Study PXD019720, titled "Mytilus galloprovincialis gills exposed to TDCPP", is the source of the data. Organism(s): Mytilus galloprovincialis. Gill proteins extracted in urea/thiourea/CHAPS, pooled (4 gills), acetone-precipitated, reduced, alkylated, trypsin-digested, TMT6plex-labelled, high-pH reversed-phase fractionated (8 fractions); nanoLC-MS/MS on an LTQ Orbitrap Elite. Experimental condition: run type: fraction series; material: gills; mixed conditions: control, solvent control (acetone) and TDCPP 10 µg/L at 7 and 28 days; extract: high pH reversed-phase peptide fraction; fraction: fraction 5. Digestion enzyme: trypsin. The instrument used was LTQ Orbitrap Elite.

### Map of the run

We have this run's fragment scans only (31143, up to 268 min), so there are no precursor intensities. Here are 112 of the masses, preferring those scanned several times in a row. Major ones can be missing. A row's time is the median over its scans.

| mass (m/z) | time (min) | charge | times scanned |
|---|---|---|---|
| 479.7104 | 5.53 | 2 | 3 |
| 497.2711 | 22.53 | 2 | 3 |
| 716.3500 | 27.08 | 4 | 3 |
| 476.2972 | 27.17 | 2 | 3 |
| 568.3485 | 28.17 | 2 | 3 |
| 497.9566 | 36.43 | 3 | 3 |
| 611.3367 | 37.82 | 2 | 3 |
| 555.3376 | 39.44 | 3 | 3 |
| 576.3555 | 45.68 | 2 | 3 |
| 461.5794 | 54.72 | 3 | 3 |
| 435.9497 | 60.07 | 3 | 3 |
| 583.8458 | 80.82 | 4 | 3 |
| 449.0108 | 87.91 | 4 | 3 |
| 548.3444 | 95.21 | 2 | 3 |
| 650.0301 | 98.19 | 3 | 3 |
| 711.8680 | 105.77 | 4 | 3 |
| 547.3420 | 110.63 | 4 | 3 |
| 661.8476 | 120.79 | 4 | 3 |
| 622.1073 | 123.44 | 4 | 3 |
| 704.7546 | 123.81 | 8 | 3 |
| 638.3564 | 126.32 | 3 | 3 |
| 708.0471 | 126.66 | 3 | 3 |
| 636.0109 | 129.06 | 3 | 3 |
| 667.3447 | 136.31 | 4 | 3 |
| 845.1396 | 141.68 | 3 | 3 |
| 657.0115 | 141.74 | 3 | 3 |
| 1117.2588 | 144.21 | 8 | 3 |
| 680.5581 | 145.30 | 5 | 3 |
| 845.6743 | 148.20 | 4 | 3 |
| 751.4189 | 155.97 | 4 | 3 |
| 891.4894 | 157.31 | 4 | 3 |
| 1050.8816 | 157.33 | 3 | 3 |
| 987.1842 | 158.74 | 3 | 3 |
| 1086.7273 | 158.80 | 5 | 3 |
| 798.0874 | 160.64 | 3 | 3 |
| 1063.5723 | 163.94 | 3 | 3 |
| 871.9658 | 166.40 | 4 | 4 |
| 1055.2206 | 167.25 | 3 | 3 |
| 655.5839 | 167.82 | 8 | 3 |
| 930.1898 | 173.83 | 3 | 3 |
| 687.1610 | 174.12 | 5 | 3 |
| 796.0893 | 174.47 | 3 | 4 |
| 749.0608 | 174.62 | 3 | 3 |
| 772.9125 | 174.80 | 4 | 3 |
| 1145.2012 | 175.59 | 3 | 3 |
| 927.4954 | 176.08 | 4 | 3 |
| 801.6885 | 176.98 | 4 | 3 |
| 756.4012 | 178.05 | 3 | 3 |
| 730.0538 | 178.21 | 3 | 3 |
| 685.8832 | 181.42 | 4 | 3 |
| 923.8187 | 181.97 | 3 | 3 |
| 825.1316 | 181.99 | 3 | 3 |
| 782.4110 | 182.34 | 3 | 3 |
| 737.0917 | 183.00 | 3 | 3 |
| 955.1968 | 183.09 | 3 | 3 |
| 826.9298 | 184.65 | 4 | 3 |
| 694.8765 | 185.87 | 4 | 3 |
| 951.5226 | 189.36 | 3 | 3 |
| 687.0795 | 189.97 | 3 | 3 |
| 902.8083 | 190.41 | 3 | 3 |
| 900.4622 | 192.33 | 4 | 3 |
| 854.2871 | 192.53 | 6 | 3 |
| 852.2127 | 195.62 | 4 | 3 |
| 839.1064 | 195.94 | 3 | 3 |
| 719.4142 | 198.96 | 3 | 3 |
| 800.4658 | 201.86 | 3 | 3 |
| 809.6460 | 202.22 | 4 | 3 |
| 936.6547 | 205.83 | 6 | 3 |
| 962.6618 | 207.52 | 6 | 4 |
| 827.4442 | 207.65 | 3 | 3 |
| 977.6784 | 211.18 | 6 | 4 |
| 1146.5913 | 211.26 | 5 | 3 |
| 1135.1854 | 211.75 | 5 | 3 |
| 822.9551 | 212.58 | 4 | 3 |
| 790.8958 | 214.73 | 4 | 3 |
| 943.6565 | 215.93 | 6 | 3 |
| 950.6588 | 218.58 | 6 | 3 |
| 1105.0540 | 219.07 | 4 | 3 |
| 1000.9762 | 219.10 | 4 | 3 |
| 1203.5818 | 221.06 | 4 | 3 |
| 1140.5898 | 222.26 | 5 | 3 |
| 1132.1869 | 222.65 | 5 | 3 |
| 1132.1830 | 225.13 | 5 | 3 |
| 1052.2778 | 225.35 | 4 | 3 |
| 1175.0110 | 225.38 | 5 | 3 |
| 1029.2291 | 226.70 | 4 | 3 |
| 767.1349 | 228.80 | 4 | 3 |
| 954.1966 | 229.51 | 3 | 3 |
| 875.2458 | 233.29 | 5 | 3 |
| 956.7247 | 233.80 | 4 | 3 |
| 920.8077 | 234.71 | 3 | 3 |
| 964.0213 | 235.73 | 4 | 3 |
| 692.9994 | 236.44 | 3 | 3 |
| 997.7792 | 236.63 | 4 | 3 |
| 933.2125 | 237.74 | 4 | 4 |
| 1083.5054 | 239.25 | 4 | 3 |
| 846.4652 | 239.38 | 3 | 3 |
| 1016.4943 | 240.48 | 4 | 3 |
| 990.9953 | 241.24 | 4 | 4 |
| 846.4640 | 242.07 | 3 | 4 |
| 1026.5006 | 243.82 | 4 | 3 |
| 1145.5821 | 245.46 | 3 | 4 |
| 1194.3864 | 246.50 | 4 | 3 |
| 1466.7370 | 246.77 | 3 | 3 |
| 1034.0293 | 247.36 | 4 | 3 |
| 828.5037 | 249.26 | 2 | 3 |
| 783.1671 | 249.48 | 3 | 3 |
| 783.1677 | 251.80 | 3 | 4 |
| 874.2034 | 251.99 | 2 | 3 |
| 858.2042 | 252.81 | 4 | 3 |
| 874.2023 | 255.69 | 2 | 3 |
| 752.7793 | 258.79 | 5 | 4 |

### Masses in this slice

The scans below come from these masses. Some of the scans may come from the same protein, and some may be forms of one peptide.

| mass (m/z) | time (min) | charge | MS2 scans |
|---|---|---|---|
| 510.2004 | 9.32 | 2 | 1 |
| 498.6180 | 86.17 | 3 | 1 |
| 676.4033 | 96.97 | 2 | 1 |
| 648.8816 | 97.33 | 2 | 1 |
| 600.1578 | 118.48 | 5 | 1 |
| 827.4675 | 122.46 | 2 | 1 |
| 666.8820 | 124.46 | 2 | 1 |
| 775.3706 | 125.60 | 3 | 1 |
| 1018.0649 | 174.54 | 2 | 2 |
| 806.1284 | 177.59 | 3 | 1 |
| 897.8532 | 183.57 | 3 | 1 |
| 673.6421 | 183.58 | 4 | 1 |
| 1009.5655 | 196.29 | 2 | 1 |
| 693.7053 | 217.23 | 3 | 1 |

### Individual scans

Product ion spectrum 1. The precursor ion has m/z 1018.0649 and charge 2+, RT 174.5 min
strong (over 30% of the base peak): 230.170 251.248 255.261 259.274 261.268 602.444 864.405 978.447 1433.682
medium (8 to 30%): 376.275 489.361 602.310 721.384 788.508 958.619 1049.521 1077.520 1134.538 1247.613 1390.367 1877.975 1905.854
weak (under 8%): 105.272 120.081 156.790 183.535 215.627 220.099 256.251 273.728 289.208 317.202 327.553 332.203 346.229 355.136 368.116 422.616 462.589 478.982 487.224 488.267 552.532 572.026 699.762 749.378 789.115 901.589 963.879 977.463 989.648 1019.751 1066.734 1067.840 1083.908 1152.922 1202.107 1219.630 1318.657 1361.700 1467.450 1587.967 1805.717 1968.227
Proposed peptide: (+229.16)-SGGGGGFDNVGLADILK(+229.16)
Confidence in the match: very high
Not ruled out: none in contention
Annotation: F immonium at 120.081 | intact tag at 230.170 | a1 at 289.208 | b1 at 317.202 | a2 at 346.229 | y1 at 376.275 | b4 at 488.267 | y2 at 489.361 | b6 at 602.310 | y3 at 602.444 | a7 at 721.384 | b7 at 749.378 | y5 at 788.508 | b8 at 864.405 | y6 at 901.589 | y7 at 958.619 | b9 at 978.447 | a10 at 1049.521 | b10 at 1077.520 | b11 at 1134.538 | a12 at 1219.630 | b12 at 1247.613 | b13 at 1318.657 | b14 at 1433.682

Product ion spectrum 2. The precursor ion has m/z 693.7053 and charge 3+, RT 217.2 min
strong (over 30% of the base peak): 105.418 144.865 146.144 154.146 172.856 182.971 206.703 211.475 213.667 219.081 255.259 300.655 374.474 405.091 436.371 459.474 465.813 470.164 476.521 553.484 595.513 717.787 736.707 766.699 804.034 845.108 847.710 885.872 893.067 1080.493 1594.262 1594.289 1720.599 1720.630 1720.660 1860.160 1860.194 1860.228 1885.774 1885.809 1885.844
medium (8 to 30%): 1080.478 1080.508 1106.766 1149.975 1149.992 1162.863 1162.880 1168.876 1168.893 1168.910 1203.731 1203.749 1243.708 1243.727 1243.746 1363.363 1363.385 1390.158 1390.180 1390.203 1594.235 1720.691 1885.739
Proposed peptide: no confident match

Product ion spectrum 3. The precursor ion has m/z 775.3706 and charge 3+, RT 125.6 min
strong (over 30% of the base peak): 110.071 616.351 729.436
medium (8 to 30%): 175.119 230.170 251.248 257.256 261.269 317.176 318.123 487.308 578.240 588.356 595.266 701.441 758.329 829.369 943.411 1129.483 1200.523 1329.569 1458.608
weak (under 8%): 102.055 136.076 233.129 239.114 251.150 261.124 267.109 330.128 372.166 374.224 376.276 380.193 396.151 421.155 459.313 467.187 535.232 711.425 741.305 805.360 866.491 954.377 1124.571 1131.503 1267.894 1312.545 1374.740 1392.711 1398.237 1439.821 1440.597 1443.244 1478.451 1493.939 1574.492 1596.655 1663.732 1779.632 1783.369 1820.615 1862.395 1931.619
Proposed peptide: (+229.16)-GSLEIHEEAWNAYPYC(+57.02)R
Confidence in the match: very high
Not ruled out: none in contention
Annotation: E immonium at 102.055 | H immonium at 110.071 | Y immonium at 136.076 | y1 at 175.119 | intact tag at 230.170 | internal YP-CO at 233.129 | internal HE-CO at 239.114 | internal IH at 251.150 | internal YP at 261.124 | internal HE at 267.109 | y2-NH3 at 318.123 | internal EEA at 330.128 | internal AWN at 372.166 | b2 at 374.224 | internal EIH at 380.193 | internal HEE at 396.151 | internal PYC(+57.02) at 421.155 | a3 at 459.313 | internal HEEA at 467.187 | b3 at 487.308 | internal WNAY at 535.232 | y4-NH3 at 578.240 | a4 at 588.356 | y4 at 595.266 | b4 at 616.351 | a5 at 701.441 | b5-H2O at 711.425 | b5 at 729.436 | y5-NH3 at 741.305 | y5 at 758.329 | y6 at 829.369 | b6 at 866.491 | y7 at 943.411 | b8 at 1124.571 | y8 at 1129.483 | y9 at 1200.523 | y10-NH3 at 1312.545 | y10 at 1329.569 | y11-H2O at 1440.597 | y11 at 1458.608

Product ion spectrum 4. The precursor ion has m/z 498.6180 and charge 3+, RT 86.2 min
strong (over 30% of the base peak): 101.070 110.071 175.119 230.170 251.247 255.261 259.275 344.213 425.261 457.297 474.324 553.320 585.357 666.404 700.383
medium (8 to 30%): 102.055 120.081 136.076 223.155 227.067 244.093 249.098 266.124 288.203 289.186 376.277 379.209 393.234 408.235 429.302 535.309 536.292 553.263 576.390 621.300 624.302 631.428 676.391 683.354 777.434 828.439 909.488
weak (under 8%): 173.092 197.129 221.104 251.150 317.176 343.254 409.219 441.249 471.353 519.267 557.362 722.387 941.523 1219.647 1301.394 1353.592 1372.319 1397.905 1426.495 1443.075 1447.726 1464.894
Proposed peptide: (+229.16)-NLQDQLQHIR
Confidence in the match: very high
Not ruled out: none in contention
Annotation: Q immonium at 101.070 | H immonium at 110.071 | y1 at 175.119 | internal HI-CO at 223.155 | intact tag at 230.170 | internal QD at 244.093 | internal HI at 251.150 | internal QH at 266.124 | y2 at 288.203 | b1 at 344.213 | internal LQH at 379.209 | y3-NH3 at 408.235 | y3 at 425.261 | a2 at 429.302 | b2 at 457.297 | y4-H2O at 535.309 | y4-NH3 at 536.292 | y4 at 553.320 | a3 at 557.362 | b3 at 585.357 | y5 at 666.404 | b4-NH3 at 683.354 | b4 at 700.383 | y6-NH3 at 777.434 | b5 at 828.439 | y7 at 909.488 | b6 at 941.523

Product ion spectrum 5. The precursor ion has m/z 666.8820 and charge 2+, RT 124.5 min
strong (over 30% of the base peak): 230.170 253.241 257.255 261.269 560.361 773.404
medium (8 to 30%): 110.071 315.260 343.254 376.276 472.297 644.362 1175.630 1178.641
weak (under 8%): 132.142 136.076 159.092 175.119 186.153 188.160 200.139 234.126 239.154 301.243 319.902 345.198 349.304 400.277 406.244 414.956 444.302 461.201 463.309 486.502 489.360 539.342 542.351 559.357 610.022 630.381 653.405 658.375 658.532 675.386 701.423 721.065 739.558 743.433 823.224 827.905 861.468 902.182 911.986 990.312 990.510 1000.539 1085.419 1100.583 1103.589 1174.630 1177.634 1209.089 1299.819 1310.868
Proposed peptide: (+229.16)-LEWDPSK(+229.16)
Confidence in the match: very high
Not ruled out: none in contention
Annotation: W immonium at 159.092 | intact tag at 230.170 | a1 at 315.260 | b1 at 343.254 | y1 at 376.276 | a2 at 444.302 | y2 at 463.309 | b2 at 472.297 | y3-H2O at 542.351 | y3 at 560.361 | a3 at 630.381 | b3 at 658.375 | y4 at 675.386 | b4 at 773.404 | y5 at 861.468 | y6 at 990.510

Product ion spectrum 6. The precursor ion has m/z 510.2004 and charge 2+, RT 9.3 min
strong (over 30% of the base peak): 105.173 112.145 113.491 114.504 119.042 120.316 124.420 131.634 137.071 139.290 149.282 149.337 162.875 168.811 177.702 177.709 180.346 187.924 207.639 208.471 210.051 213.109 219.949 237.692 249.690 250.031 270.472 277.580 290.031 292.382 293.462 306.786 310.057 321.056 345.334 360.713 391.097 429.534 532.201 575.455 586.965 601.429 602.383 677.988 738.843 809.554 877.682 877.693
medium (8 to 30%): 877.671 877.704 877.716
Proposed peptide: no confident match

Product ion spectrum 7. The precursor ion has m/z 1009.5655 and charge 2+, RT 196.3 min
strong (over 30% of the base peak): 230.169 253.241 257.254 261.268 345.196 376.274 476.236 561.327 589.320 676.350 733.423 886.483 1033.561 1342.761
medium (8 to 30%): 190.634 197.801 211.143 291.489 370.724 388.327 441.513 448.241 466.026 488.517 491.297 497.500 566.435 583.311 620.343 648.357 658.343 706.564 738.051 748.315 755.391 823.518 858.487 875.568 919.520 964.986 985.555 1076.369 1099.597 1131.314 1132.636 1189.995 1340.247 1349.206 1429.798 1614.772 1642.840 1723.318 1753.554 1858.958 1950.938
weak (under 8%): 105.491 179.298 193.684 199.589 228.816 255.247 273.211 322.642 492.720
Proposed peptide: (+229.16)-DMLSPLVNSVIEDK(+229.16)
Confidence in the match: very high
Not ruled out: none in contention
Annotation: internal PL at 211.143 | intact tag at 230.169 | b1 at 345.196 | y1 at 376.274 | a2 at 448.241 | b2 at 476.236 | y2 at 491.297 | a3 at 561.327 | b3 at 589.320 | y3 at 620.343 | a4 at 648.357 | b4-H2O at 658.343 | b4 at 676.350 | y4 at 733.423 | b5-H2O at 755.391 | a6 at 858.487 | b6 at 886.483 | y6 at 919.520 | b7 at 985.555 | y7 at 1033.561 | b8 at 1099.597 | y8 at 1132.636 | y10 at 1342.761 | y11 at 1429.798 | b13 at 1642.840

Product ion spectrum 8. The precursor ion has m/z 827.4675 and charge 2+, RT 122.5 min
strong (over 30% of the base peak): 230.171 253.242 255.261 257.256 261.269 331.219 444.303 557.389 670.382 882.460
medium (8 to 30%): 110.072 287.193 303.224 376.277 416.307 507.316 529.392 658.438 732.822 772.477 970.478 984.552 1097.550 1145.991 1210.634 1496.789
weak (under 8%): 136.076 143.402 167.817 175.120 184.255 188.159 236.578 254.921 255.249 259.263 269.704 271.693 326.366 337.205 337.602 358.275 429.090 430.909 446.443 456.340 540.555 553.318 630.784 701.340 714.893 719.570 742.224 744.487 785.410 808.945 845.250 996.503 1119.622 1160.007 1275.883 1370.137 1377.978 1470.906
Proposed peptide: (+229.16)-TIITNPDYMK(+229.16)
Confidence in the match: very high
Not ruled out: none in contention
Annotation: Y immonium at 136.076 | intact tag at 230.171 | a1 at 303.224 | b1 at 331.219 | y1 at 376.277 | a2 at 416.307 | b2 at 444.303 | y2 at 507.316 | a3 at 529.392 | b3 at 557.389 | b4 at 658.438 | y3 at 670.382 | a5 at 744.487 | b5 at 772.477 | y4 at 785.410 | y5 at 882.460 | b7 at 984.552 | y6 at 996.503 | y7 at 1097.550 | y8 at 1210.634

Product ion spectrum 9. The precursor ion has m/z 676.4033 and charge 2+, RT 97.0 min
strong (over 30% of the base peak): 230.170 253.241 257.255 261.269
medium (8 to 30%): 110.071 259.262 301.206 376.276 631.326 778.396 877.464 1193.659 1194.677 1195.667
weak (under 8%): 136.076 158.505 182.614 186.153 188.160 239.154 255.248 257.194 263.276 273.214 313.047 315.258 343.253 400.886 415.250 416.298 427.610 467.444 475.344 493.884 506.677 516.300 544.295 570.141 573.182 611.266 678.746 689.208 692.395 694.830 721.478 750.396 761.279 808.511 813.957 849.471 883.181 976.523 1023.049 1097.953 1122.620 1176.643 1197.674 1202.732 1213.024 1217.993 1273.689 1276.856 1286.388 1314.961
Proposed peptide: (+229.16)-ANESFVVK(+229.16)
Confidence in the match: very high
Not ruled out: none in contention
Annotation: intact tag at 230.170 | a1 at 273.214 | b1 at 301.206 | y1 at 376.276 | b2 at 415.250 | y2 at 475.344 | a3 at 516.300 | b3 at 544.295 | b4 at 631.326 | y4 at 721.478 | a5 at 750.396 | b5 at 778.396 | y5 at 808.511 | a6 at 849.471 | b6 at 877.464 | b7 at 976.523

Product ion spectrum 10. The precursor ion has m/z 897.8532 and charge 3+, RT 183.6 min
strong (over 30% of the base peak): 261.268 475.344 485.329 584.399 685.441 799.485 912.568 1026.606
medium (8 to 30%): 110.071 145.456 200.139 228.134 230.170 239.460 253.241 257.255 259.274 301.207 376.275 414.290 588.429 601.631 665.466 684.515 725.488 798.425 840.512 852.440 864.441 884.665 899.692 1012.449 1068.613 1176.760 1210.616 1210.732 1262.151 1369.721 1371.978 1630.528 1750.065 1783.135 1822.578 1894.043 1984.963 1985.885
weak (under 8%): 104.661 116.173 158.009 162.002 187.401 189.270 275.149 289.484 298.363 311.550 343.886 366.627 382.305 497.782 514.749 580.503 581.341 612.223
Proposed peptide: (+229.16)-ALAVTNINLAIANDEVDHLVK(+229.16)
Confidence in the match: very high
Not ruled out: none in contention
Annotation: H immonium at 110.071 | internal NI-CO at 200.139 | internal NI at 228.134 | intact tag at 230.170 | b1 at 301.207 | y1 at 376.275 | b2 at 414.290 | y2 at 475.344 | b3 at 485.329 | b4 at 584.399 | y3 at 588.429 | b5 at 685.441 | y4 at 725.488 | b6 at 799.485 | y5 at 840.512 | b7 at 912.568 | b8 at 1026.606 | y7 at 1068.613 | b10 at 1210.732

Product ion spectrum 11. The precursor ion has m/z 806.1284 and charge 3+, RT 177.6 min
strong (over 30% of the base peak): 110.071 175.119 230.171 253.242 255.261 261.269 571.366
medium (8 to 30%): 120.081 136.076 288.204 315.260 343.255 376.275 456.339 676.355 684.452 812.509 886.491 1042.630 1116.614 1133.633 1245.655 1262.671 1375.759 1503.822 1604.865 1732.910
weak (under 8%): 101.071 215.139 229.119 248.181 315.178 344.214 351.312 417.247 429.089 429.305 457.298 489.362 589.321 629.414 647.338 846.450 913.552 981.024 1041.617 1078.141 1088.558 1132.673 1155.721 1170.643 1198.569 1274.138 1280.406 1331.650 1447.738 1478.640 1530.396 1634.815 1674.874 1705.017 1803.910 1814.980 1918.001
Proposed peptide: (+229.16)-LIDIQTQLEEK(+229.16)TEELR
Confidence in the match: very high
Not ruled out: none in contention
Annotation: Q immonium at 101.071 | y1 at 175.119 | intact tag at 230.171 | y2 at 288.204 | a1 at 315.260 | b1 at 343.255 | y3 at 417.247 | b2 at 456.339 | b3 at 571.366 | y5 at 647.338 | b4 at 684.452 | b5 at 812.509 | b6 at 913.552 | y14(2+) at 981.024 | b7 at 1041.617 | y7-NH3 at 1116.614 | y7 at 1133.633 | y8-NH3 at 1245.655 | y8 at 1262.671 | y9 at 1375.759 | y10 at 1503.822 | y11 at 1604.865 | y12 at 1732.910

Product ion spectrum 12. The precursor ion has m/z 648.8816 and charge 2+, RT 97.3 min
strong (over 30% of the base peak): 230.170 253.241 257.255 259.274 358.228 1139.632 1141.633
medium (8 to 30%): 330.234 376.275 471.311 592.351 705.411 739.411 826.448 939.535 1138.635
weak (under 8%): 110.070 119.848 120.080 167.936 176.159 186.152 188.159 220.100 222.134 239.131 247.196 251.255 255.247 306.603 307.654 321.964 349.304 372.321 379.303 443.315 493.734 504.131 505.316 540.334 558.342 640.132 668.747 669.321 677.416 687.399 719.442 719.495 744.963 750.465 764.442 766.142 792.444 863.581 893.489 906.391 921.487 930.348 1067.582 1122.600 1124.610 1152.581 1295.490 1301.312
Proposed peptide: (+229.16)-QISFSEK(+229.16)
Confidence in the match: very high
Not ruled out: none in contention
Annotation: F immonium at 120.080 | intact tag at 230.170 | a1 at 330.234 | b1 at 358.228 | y1 at 376.275 | a2 at 443.315 | b2 at 471.311 | y2 at 505.316 | b3-H2O at 540.334 | b3 at 558.342 | y3 at 592.351 | a4 at 677.416 | b4-H2O at 687.399 | b4 at 705.411 | y4 at 739.411 | b5 at 792.444 | y5 at 826.448 | a6 at 893.489 | b6 at 921.487 | y6 at 939.535

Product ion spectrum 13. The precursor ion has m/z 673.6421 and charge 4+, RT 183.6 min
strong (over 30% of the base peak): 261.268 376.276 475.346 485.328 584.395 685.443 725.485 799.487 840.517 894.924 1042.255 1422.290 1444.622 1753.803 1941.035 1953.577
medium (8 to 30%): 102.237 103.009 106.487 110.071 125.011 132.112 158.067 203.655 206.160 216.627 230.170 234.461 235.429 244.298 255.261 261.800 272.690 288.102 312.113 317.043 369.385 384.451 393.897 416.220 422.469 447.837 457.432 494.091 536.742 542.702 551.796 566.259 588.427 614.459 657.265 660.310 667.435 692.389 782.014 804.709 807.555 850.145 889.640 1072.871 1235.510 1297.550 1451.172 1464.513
The same neutral mass as scan 10, in a different charge state and at about the same time. Shared peaks include scan 10's b4, b5, b6, y1, y2, y3, y4 and y5.
Proposed peptide: (+229.16)-ALAVTNINLAIANDEVDHLVK(+229.16)
Confidence in the match: high
Not ruled out: none in contention
Annotation: H immonium at 110.071 | intact tag at 230.170 | y1 at 376.276 | y2 at 475.346 | b3 at 485.328 | b4 at 584.395 | y3 at 588.427 | b5-H2O at 667.435 | b5 at 685.443 | y4 at 725.485 | b6 at 799.487 | y5 at 840.517

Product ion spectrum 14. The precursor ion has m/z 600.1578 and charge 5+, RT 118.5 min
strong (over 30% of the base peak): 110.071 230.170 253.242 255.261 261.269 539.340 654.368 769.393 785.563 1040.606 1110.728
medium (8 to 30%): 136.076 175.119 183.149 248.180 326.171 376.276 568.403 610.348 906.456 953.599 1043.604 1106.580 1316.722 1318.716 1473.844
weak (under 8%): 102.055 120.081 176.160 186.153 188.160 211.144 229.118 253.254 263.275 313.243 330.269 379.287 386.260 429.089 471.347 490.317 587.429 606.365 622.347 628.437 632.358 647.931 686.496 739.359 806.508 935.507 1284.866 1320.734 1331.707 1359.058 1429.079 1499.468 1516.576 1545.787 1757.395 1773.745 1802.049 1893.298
Proposed peptide: (+229.16)-K(+229.16)VVPIDIANDPIK(+229.16)HDDYK(+229.16)
Confidence in the match: very high
Not ruled out: none in contention
Annotation: H immonium at 110.071 | Y immonium at 136.076 | intact tag at 230.170 | internal PID at 326.171 | y1 at 376.276 | y2 at 539.340 | internal PIK(+229.16) at 568.403 | b1 at 587.429 | internal K(+229.16)HD at 610.348 | y6(2+) at 632.358 | b8(2+) at 647.931 | y3 at 654.368 | b2 at 686.496 | y4 at 769.393 | b3 at 785.563 | y5 at 906.456 | y12-NH3(2+) at 935.507 | b6 at 1110.728 | y8 at 1473.844

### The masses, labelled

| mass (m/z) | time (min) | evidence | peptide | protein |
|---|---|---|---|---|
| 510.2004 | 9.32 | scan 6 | unlabelled | - |
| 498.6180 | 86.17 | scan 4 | (+229.16)-NLQDQLQHIR | Nucleoprotein TPR (A0A8B6CXG1) |
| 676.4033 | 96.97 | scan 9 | (+229.16)-ANESFVVK(+229.16) | Ras GTPase-activating-like protein IQGAP1 (A0A8B6EJ05) |
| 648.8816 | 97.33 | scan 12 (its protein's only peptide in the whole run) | (+229.16)-QISFSEK(+229.16) | Glutathione S-transferase (A0A8B6BF20) (rests on one peptide) |
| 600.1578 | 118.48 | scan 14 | (+229.16)-K(+229.16)VVPIDIANDPIK(+229.16)HDDYK(+229.16) | Phosphatidylinositol transfer protein N-terminal domain-containing protein (A0A8B6HP84) |
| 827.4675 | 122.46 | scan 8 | (+229.16)-TIITNPDYMK(+229.16) | Phosphatidylinositol transfer protein N-terminal domain-containing protein (A0A8B6HP84) |
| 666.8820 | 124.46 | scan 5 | (+229.16)-LEWDPSK(+229.16) | Phosphatidylinositol transfer protein N-terminal domain-containing protein (A0A8B6HP84) |
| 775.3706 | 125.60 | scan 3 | (+229.16)-GSLEIHEEAWNAYPYC(+57.02)R | Phosphatidylinositol transfer protein N-terminal domain-containing protein (A0A8B6HP84) |
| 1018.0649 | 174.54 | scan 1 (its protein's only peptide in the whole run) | (+229.16)-SGGGGGFDNVGLADILK(+229.16) | Uncharacterized protein (A0A8B6C366) (rests on one peptide) |
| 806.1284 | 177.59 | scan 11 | (+229.16)-LIDIQTQLEEK(+229.16)TEELR | Nucleoprotein TPR (A0A8B6CXG1) |
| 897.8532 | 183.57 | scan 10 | (+229.16)-ALAVTNINLAIANDEVDHLVK(+229.16) | Ras GTPase-activating-like protein IQGAP1 (A0A8B6EJ05) |
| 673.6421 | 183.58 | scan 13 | (+229.16)-ALAVTNINLAIANDEVDHLVK(+229.16) | Ras GTPase-activating-like protein IQGAP1 (A0A8B6EJ05) |
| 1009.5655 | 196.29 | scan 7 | (+229.16)-DMLSPLVNSVIEDK(+229.16) | Ras GTPase-activating-like protein IQGAP1 (A0A8B6EJ05) |
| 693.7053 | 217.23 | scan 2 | unlabelled | - |

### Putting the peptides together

- Scans 3, 5, 8 and 14: 4 peptides of Phosphatidylinositol transfer protein N-terminal domain-containing protein (MGAL_10B017931, A0A8B6HP84). These scans cover residues 81-107 and 140-164 of its 270 residues.
- Scans 4 and 11: 2 peptides of Nucleoprotein TPR (MGAL_10B042944, A0A8B6CXG1). These scans cover residues 221-236 and 959-968 of its 1517 residues.
- Scans 7, 9, 10 and 13: 3 peptides of Ras GTPase-activating-like protein IQGAP1 (MGAL_10B071058, A0A8B6EJ05). These scans cover residues 392-412, 751-758 and 1069-1082 of its 1665 residues.